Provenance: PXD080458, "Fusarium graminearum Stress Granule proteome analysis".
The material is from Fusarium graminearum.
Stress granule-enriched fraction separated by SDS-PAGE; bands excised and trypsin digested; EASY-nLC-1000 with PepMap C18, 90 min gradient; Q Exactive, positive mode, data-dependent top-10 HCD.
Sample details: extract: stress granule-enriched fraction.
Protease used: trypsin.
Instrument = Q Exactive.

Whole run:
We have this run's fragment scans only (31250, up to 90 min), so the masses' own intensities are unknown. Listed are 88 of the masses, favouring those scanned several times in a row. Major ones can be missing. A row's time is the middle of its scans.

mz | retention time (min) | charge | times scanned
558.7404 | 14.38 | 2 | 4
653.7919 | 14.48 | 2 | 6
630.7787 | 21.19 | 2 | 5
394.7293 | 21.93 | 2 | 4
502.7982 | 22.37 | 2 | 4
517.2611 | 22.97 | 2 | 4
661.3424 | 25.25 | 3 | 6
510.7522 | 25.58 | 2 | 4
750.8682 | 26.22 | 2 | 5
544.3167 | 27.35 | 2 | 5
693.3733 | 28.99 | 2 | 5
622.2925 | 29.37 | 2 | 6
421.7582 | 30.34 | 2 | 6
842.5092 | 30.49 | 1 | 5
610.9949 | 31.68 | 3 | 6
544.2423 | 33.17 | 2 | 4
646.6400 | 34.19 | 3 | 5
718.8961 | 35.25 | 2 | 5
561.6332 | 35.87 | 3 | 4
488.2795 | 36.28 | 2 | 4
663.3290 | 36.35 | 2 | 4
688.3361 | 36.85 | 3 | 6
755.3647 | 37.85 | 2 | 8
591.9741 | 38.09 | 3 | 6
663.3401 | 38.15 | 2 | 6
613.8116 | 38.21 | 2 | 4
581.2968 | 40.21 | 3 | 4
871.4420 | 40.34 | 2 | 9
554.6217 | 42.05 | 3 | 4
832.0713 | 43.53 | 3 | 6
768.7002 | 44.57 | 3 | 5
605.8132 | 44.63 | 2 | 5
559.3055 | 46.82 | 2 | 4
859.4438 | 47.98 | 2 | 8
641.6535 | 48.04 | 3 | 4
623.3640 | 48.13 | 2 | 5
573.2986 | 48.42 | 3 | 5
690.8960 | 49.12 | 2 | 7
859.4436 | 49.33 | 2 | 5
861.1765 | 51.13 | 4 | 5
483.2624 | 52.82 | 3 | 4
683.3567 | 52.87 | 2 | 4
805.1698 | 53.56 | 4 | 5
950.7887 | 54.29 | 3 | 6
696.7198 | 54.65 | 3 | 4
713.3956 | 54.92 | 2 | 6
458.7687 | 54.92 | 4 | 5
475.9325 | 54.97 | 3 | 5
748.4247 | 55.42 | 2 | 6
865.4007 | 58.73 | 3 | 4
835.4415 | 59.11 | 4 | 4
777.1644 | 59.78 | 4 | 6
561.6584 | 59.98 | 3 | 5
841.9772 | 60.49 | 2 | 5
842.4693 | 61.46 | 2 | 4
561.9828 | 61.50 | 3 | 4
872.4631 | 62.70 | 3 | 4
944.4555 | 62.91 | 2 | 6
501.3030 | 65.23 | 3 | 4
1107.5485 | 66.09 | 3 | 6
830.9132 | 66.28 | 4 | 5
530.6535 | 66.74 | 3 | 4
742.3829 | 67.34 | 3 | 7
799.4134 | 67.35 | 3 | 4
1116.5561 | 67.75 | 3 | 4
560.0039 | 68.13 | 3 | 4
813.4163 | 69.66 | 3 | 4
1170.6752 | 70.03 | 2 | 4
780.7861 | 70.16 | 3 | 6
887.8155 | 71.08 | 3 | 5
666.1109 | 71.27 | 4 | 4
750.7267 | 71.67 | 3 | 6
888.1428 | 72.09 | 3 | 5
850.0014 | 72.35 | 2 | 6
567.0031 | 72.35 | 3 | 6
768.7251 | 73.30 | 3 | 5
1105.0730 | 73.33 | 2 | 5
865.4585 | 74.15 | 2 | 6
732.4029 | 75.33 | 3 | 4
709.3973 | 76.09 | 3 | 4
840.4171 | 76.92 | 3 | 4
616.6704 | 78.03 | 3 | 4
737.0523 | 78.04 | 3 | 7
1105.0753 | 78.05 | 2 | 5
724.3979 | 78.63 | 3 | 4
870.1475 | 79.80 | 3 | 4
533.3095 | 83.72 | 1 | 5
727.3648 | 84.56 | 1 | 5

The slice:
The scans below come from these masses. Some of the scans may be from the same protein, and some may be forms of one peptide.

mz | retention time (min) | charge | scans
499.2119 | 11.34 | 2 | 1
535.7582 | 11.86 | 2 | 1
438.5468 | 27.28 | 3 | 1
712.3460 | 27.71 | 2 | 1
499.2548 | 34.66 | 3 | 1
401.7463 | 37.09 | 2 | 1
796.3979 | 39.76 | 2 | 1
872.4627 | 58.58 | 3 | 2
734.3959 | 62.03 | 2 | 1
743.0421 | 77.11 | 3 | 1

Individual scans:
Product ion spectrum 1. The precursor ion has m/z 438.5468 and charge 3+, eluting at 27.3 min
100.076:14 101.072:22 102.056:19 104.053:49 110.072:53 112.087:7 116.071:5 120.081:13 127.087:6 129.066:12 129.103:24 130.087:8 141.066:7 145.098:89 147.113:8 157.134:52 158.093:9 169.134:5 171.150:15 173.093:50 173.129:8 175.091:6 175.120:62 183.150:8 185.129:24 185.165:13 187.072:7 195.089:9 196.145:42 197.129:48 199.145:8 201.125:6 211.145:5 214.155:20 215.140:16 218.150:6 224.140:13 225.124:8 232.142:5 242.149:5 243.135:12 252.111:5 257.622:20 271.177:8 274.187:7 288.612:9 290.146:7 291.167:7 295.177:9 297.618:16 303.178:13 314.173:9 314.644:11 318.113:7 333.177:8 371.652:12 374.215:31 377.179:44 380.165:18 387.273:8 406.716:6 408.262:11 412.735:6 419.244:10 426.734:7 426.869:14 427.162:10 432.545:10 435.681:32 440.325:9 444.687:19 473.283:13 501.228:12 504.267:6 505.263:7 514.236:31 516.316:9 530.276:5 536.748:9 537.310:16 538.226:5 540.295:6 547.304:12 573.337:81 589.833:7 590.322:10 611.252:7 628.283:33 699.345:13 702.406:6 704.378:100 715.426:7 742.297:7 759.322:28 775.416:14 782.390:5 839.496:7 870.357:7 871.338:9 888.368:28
Candidates:
#1 QLALEMNHSDR, very high, 99%
Source protein: Uncharacterized protein (MDCFG202_LOCUS342097, A0A2H3HEF4, Gibberella zeae)
Peak assignments:
mz,ion
175.120,y1+
290.146,y2+
377.179,y3+
514.236,y4+
257.622,y4++
628.283,y5+
314.644,y5++
759.322,y6+
380.165,y6++
888.368,y7+
444.687,y7++
501.228,y8++
536.748,y9++
242.149,b2+
158.093,y1-NH3+
611.252,y5-NH3+
742.297,y6-NH3+
371.652,y6-NH3++
870.357,y7-H2O+
871.338,y7-NH3+
435.681,y7-H2O++
224.140,b2-H2O+
225.124,b2-NH3+
295.177,b3-H2O+
408.262,b4-H2O+
537.310,b5-H2O+
782.390,b7-H2O+
101.072,a1+
214.155,a2+
432.545,precursor-H2O+++
314.173,int ALE
102.056,imm(E)
104.053,imm(M)
110.072,imm(H)
112.087,imm(R-NH3)

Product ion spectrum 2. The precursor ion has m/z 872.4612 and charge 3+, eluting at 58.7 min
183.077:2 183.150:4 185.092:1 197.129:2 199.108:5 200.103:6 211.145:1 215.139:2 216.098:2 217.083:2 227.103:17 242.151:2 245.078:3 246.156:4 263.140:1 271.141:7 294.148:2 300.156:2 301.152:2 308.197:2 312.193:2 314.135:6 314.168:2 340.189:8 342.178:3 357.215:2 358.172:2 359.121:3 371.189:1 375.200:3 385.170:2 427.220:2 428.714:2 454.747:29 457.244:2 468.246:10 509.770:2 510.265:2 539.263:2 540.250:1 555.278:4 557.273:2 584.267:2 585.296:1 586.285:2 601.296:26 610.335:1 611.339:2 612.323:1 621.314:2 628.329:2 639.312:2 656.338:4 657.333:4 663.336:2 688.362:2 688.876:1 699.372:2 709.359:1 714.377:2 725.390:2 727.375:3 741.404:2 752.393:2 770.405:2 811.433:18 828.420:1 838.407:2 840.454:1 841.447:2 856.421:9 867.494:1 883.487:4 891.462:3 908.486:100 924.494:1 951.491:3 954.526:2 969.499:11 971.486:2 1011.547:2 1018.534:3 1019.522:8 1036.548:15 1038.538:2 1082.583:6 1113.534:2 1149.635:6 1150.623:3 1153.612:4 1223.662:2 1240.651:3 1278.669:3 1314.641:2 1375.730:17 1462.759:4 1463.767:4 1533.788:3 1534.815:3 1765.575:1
Candidates:
#1 AQAASQVAELLASPEIQPPIPEEAR, very high, 99%
Source protein: Uncharacterized protein (MDCFG202_LOCUS342097, A0A2H3HEF4, Gibberella zeae)
Peak assignments:
mz,ion
246.156,y2+
375.200,y3+
601.296,y5+
301.152,y5++
714.377,y6+
811.433,y7+
908.486,y8+
454.747,y8++
1036.548,y9+
1149.635,y10+
1278.669,y11+
1375.730,y12+
688.362,y12++
1462.759,y13+
1533.788,y14+
200.103,b2+
271.141,b3+
342.178,b4+
557.273,b6+
656.338,b7+
727.375,b8+
856.421,b9+
969.499,b10+
1082.583,b11+
1153.612,b12+
1240.651,b13+
358.172,y3-NH3+
584.267,y5-NH3+
891.462,y8-NH3+
1018.534,y9-H2O+
1019.522,y9-NH3+
509.770,y9-H2O++
510.265,y9-NH3++
183.077,b2-NH3+
539.263,b6-H2O+
540.250,b6-NH3+
639.312,b7-NH3+
709.359,b8-H2O+
838.407,b9-H2O+
951.491,b10-H2O+
828.420,a9+
183.150,int PI-CO
185.092,int SP
199.108,int PE-CO
211.145,int PI
216.098,int SQ
227.103,int PE
242.151,int IQ
300.156,int VAE
308.197,int PPI
314.135,int SPE
340.189,int PEI
385.170,int ASPE
427.220,int SPEI
468.246,int PEIQ
663.336,int PPIPEE
1463.767,y13+ 13C

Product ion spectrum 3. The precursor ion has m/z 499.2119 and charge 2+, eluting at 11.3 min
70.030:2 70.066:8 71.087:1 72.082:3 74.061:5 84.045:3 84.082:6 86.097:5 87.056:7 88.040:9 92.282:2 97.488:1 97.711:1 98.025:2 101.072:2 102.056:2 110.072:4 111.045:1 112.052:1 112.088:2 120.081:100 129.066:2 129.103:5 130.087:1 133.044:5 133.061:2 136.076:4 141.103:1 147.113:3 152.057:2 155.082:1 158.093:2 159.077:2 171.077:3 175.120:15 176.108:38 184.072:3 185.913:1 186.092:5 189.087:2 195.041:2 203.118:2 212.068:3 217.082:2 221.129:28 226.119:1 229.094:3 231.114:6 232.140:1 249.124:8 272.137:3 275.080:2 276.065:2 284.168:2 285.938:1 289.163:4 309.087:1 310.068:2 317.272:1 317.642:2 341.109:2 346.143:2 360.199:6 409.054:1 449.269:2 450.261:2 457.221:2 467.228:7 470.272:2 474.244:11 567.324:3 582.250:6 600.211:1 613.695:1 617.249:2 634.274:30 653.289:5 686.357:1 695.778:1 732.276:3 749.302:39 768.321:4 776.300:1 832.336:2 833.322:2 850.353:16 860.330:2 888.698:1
Candidates:
#1 FTDC(+57.02)NANR, very high, 99%
Source protein: Eukaryotic translation initiation factor 3 subunit K (FUG_LOCUS356305, A0A2H3G1F6, Gibberella zeae)
Peak assignments:
mz,ion
175.120,y1+
289.163,y2+
360.199,y3+
474.244,y4+
634.274,y5+
317.642,y5++
749.302,y6+
850.353,y7+
249.124,b2+
158.093,y1-NH3+
272.137,y2-NH3+
457.221,y4-NH3+
617.249,y5-NH3+
732.276,y6-NH3+
832.336,y7-H2O+
833.322,y7-NH3+
231.114,b2-H2O+
346.143,b3-H2O+
221.129,a2+
189.087,int TD-CO
217.082,int TD
275.080,int C(+57.02)N
276.065,int DC(+57.02)
74.061,imm(T)
87.056,imm(N)
88.040,imm(D)
112.088,imm(R-NH3)
120.081,imm(F)
133.044,imm(C(cam))
Further peaks fit a co-eluting peptide: NNDADYER [z=2] - b2+ 229.094, y3+ 467.228, y4+ 582.250, y5+ 653.289, y6+ 768.321

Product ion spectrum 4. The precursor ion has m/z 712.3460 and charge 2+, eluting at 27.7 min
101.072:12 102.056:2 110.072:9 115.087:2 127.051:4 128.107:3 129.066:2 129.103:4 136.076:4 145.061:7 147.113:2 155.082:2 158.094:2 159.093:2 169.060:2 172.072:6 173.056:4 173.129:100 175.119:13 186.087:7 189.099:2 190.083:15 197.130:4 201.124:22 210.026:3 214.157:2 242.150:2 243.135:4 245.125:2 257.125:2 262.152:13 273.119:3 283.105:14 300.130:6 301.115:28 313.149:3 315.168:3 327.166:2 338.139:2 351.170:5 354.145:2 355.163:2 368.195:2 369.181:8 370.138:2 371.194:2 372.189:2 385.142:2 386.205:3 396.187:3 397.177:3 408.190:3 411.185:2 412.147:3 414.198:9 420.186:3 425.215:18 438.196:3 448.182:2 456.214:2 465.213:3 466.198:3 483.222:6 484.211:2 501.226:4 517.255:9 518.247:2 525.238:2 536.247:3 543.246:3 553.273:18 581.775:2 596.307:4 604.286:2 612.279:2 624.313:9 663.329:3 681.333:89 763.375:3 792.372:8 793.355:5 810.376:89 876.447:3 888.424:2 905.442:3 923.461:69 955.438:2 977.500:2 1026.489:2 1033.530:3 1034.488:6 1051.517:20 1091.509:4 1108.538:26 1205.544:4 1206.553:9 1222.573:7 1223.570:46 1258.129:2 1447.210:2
Candidates:
#1 SLN(+0.98)GQLEGAQYSR, high, 90%
Source protein: Eukaryotic translation initiation factor 3 subunit K (FUG_LOCUS356305, A0A2H3G1F6, Gibberella zeae)
Peak assignments:
mz,ion
175.119,y1+
262.152,y2+
425.215,y3+
553.273,y4+
624.313,y5+
681.333,y6+
810.376,y7+
923.461,y8+
1051.517,y9+
1108.538,y10+
1223.570,y11+
201.124,b2+
158.094,y1-NH3+
245.125,y2-NH3+
408.190,y3-NH3+
536.247,y4-NH3+
663.329,y6-H2O+
792.372,y7-H2O+
793.355,y7-NH3+
397.177,y7-NH3++
905.442,y8-H2O+
1034.488,y9-NH3+
517.255,y9-H2O++
1091.509,y10-NH3+
355.163,b4-H2O+
483.222,b5-H2O+
596.307,b6-H2O+
173.129,a2+
129.066,int GA
145.061,int N(+0.98)G-CO
173.056,int N(+0.98)G
186.087,int GQ
214.157,int QL-CO
242.150,int QL
243.135,int LE
257.125,int GAQ
301.115,int N(+0.98)GQ
371.194,int QLE
414.198,int LN(+0.98)GQ
420.186,int GAQY
101.072,imm(Q)
102.056,imm(E)
136.076,imm(Y)

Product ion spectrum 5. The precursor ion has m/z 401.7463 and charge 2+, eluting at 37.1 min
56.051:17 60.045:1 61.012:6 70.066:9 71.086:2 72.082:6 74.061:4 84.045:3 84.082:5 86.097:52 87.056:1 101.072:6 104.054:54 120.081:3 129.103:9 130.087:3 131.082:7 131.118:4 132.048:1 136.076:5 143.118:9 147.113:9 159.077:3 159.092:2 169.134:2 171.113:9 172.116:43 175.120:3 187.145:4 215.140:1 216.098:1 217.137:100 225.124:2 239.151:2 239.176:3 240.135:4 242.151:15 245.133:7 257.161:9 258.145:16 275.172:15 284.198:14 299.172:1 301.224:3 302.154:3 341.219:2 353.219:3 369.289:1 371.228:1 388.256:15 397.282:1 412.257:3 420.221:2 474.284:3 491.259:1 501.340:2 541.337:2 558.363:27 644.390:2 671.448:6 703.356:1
Candidates:
#1 MIGILQK, very high, 99%
Source protein: Uncharacterized protein (MDCFG202_LOCUS342097, A0A2H3HEF4, Gibberella zeae)
Peak assignments:
mz,ion
147.113,y1+
275.172,y2+
388.256,y3+
501.340,y4+
558.363,y5+
671.448,y6+
245.133,b2+
302.154,b3+
129.103,y1-H2O+
130.087,y1-NH3+
257.161,y2-H2O+
258.145,y2-NH3+
371.228,y3-NH3+
541.337,y5-NH3+
217.137,a2+
143.118,int IG-CO
171.113,int IG
242.151,int LQ
284.198,int IGI
397.282,int IGIL
412.257,int GILQ
84.045,imm(Q-NH3)
84.082,imm(K-NH3)
86.097,imm(L/I)
101.072,imm(Q)
104.054,imm(M)

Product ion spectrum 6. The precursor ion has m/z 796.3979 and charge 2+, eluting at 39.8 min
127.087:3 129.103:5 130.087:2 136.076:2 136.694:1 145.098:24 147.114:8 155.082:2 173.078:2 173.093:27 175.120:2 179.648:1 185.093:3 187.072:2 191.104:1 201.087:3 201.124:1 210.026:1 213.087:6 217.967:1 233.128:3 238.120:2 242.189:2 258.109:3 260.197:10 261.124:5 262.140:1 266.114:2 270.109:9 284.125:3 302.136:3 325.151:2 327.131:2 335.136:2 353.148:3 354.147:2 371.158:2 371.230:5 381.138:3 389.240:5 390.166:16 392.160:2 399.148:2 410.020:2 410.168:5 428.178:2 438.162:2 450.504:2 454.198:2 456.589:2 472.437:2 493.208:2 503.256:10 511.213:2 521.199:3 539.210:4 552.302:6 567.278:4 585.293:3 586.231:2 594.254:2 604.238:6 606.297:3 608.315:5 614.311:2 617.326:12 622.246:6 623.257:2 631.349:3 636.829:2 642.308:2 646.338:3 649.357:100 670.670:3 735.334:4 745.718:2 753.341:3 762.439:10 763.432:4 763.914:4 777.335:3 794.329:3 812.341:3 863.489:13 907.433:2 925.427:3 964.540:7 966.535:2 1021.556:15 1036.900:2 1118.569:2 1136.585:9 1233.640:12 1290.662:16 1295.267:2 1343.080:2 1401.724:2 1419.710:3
Candidates:
#1 TAEGPDGTTIPYELK, very high, 99%
Source protein: Uncharacterized protein (MDCFG202_LOCUS342097, A0A2H3HEF4, Gibberella zeae)
Peak assignments:
mz,ion
147.114,y1+
260.197,y2+
389.240,y3+
552.302,y4+
649.357,y5+
762.439,y6+
863.489,y7+
964.540,y8+
1021.556,y9+
1136.585,y10+
1233.640,y11+
617.326,y11++
1290.662,y12+
1419.710,y13+
173.093,b2+
302.136,b3+
129.103,y1-H2O+
130.087,y1-NH3+
242.189,y2-H2O+
371.230,y3-H2O+
631.349,y5-H2O+
1118.569,y10-H2O+
608.315,y11-H2O++
636.829,y12-H2O++
155.082,b2-H2O+
284.125,b3-H2O+
812.341,b9-H2O+
925.427,b10-H2O+
145.098,a2+
185.093,int PD-CO
187.072,int EG
201.087,int AE
213.087,int PD
233.128,int PY-CO
258.109,int AEG
261.124,int PY
270.109,int GPD
327.131,int GPDG
371.158,int PDGT
390.166,int PYE
585.293,int PDGTTI
136.076,imm(Y)

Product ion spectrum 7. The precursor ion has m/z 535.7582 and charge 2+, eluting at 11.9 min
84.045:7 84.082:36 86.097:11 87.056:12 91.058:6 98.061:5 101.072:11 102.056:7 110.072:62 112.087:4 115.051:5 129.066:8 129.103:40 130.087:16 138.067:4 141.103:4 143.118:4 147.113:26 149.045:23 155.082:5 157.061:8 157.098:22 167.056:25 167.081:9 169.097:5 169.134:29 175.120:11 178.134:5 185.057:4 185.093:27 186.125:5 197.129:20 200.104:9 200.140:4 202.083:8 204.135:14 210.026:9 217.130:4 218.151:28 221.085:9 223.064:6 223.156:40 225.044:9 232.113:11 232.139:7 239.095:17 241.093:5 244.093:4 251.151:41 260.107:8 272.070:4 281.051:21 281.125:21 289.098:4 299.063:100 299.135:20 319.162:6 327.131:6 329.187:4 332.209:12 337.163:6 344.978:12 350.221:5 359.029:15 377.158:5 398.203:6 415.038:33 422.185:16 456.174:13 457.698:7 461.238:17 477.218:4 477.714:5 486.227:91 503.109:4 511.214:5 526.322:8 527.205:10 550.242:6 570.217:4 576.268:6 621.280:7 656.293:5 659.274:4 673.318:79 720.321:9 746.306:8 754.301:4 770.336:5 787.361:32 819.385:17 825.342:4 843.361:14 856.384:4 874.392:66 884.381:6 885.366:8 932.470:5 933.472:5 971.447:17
Candidates:
#1 VPSNPDNEAK, very high, 99%
Source protein: Eukaryotic translation initiation factor 3 subunit K (FUG_LOCUS356305, A0A2H3G1F6, Gibberella zeae)
Peak assignments:
mz,ion
147.113,y1+
218.151,y2+
461.238,y4+
576.268,y5+
673.318,y6+
337.163,y6++
787.361,y7+
874.392,y8+
971.447,y9+
486.227,y9++
197.129,b2+
398.203,b4+
129.103,y1-H2O+
130.087,y1-NH3+
200.140,y2-H2O+
656.293,y6-NH3+
770.336,y7-NH3+
856.384,y8-H2O+
477.218,y9-H2O++
477.714,y9-NH3++
169.134,a2+
281.125,int PSN-H2O
299.135,int PSN
327.131,int NPD
456.174,int PDNE
511.214,int PSNPD
84.045,imm(E-H2O)
84.082,imm(K-NH3)
87.056,imm(N)
102.056,imm(E)

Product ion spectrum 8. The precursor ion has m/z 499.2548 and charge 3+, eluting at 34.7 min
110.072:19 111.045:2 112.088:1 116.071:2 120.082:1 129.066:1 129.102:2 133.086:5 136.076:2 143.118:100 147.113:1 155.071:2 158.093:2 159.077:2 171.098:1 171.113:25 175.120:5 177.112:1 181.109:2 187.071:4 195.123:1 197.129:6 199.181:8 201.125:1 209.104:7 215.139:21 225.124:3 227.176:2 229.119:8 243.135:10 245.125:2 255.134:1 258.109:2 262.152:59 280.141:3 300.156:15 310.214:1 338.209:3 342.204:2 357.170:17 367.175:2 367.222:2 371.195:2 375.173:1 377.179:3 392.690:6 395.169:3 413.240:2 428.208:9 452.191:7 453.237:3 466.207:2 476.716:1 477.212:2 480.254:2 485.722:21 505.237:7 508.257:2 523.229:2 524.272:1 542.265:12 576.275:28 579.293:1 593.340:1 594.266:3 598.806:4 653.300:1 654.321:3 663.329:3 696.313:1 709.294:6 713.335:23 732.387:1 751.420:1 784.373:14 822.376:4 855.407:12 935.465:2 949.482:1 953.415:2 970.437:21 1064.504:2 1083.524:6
Candidates:
#1 GLELIDAAHAQDSR, low, 50%
#2 GIELIDAAHAQDSR, low, 50%
The sequence fits with Ile and with Leu.
Source protein: Uncharacterized protein (MDCFG202_LOCUS342097, A0A2H3HEF4, Gibberella zeae)
Peak assignments under the best match:
mz,ion
175.120,y1+
262.152,y2+
377.179,y3+
505.237,y4+
576.275,y5+
713.335,y6+
357.170,y6++
784.373,y7+
392.690,y7++
855.407,y8+
428.208,y8++
970.437,y9+
485.722,y9++
1083.524,y10+
542.265,y10++
598.806,y11++
663.329,y12++
171.113,b2+
300.156,b3+
413.240,b4+
158.093,y1-NH3+
245.125,y2-NH3+
696.313,y6-NH3+
953.415,y9-NH3+
476.716,y9-H2O++
477.212,y9-NH3++
654.321,y12-H2O++
143.118,a2+
159.077,int DA-CO
181.109,int AH-CO
187.071,int DA
199.181,int LI-CO
201.125,int ID-CO
209.104,int AH
215.139,int LE-CO
225.124,int LE-H2O
227.176,int LI
229.119,int ID
243.135,int LE
258.109,int DAA
280.141,int AAH
342.204,int LID
371.195,int IDAA
395.169,int DAAH
452.191,int HAQD
110.072,imm(H)
112.088,imm(R-NH3)

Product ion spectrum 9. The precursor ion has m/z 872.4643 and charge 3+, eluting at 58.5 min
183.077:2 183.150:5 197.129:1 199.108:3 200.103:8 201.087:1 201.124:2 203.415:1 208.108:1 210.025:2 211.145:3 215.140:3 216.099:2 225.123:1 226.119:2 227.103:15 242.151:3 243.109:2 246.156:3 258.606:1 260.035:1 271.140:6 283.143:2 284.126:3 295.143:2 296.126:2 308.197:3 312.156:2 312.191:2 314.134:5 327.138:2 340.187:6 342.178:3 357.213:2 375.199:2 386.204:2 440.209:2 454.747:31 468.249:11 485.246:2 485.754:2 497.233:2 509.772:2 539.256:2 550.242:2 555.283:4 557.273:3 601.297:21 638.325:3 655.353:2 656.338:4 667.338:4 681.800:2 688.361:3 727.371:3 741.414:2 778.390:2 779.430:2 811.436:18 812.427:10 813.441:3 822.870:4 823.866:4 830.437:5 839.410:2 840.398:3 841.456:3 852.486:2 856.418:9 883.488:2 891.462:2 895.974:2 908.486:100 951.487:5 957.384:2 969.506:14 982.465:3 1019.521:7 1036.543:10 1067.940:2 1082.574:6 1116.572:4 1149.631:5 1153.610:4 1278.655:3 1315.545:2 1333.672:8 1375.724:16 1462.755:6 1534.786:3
Same precursor as scan 2 and at about the same time. The peaks in common include that scan's y7+, y8+, y8++, y9+, y10+, y12+, y12++ and y13+.
Candidates:
#1 AQAASQVAELLASPEIQPPIPEEAR, very high, 99%
Source protein: Uncharacterized protein (MDCFG202_LOCUS342097, A0A2H3HEF4, Gibberella zeae)
Peak assignments:
mz,ion
246.156,y2+
375.199,y3+
601.297,y5+
811.436,y7+
908.486,y8+
454.747,y8++
1036.543,y9+
1149.631,y10+
1375.724,y12+
688.361,y12++
1462.755,y13+
200.103,b2+
271.140,b3+
342.178,b4+
557.273,b6+
656.338,b7+
727.371,b8+
856.418,b9+
969.506,b10+
891.462,y8-NH3+
1019.521,y9-NH3+
509.772,y9-H2O++
183.077,b2-NH3+
539.256,b6-H2O+
638.325,b7-H2O+
951.487,b10-H2O+
183.150,int PI-CO
199.108,int PE-CO
201.087,int AE
211.145,int PI
216.099,int SQ
226.119,int QP
227.103,int PE
242.151,int IQ
296.126,int SPE-H2O
308.197,int PPI
314.134,int SPE
340.187,int PEI
386.204,int ASQV
468.249,int PEIQ

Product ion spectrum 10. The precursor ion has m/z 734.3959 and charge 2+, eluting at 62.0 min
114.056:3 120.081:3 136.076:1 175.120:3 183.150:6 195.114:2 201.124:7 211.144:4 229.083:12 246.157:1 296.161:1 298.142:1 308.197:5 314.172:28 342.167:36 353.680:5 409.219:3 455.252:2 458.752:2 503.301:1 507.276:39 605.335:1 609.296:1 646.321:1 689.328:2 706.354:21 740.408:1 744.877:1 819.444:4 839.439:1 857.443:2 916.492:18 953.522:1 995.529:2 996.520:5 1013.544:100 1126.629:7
Candidates:
#1 (+42.01)-ADILPPLPAEYAR, very high, 99%
Source protein: Uncharacterized protein (MDCFG202_LOCUS342097, A0A2H3HEF4, Gibberella zeae)
Peak assignments:
mz,ion
175.120,y1+
246.157,y2+
409.219,y3+
609.296,y5+
706.354,y6+
353.680,y6++
819.444,y7+
916.492,y8+
458.752,y8++
1013.544,y9+
507.276,y9++
1126.629,y10+
114.056,b1+
229.083,b2+
342.167,b3+
455.252,b4+
689.328,y6-NH3+
995.529,y9-H2O+
996.520,y9-NH3+
314.172,a3+
183.150,int LP-CO
195.114,int PP
211.144,int LP
298.142,int PAE
308.197,int LPP
605.335,int PPLPAE
136.076,imm(Y)

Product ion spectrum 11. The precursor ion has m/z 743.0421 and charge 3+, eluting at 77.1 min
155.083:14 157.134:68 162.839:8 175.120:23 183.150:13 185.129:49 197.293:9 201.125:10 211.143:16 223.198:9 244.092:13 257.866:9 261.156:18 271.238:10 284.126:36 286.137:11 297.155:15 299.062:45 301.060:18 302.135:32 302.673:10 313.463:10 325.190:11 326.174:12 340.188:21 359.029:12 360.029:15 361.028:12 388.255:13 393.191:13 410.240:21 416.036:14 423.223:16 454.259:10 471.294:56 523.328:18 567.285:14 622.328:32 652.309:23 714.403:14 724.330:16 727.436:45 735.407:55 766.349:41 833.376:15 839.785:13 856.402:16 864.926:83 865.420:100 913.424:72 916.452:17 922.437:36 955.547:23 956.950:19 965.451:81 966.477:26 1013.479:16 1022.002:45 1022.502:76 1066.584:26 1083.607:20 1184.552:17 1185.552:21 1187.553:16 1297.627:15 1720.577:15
Candidates: not identified
Several fragments fit a peptide of similar m/z: AIPDLPAGALILQDLPEIIQK [z=3] - b2+ 185.129, y3+ 388.255, y6+ 727.436, b8+ 735.407, y8+ 955.547, y9+ 1083.607

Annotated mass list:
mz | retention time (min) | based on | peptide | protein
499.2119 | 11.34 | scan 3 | FTDC(+57.02)NANR | Eukaryotic translation initiation factor 3 subunit K (A0A2H3G1F6)
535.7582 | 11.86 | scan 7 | VPSNPDNEAK | Eukaryotic translation initiation factor 3 subunit K (A0A2H3G1F6)
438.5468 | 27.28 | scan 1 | QLALEMNHSDR | Uncharacterized protein (A0A2H3HEF4)
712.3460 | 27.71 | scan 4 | SLN(+0.98)GQLEGAQYSR | Eukaryotic translation initiation factor 3 subunit K (A0A2H3G1F6)
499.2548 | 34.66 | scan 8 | GLELIDAAHAQDSR (I or L uncertain) | Uncharacterized protein (A0A2H3HEF4)
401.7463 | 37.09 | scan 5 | MIGILQK | Uncharacterized protein (A0A2H3HEF4)
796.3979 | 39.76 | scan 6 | TAEGPDGTTIPYELK | Uncharacterized protein (A0A2H3HEF4)
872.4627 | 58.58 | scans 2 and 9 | AQAASQVAELLASPEIQPPIPEEAR | Uncharacterized protein (A0A2H3HEF4)
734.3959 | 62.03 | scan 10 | (+42.01)-ADILPPLPAEYAR | Uncharacterized protein (A0A2H3HEF4)
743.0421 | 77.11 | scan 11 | unknown | -

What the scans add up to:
- Scans 1, 2, 5, 6, 8, 9 and 10: 6 peptides of Uncharacterized protein (MDCFG202_LOCUS342097, A0A2H3HEF4, Gibberella zeae). These scans cover residues 2-43, 98-122, 170-176 and 187-197 of its 208 residues.
- Scans 3, 4 and 7: 3 peptides of Eukaryotic translation initiation factor 3 subunit K (FUG_LOCUS356305, A0A2H3G1F6, Gibberella zeae). These scans cover residues 43-50, 110-122 and 197-206 of its 231 residues.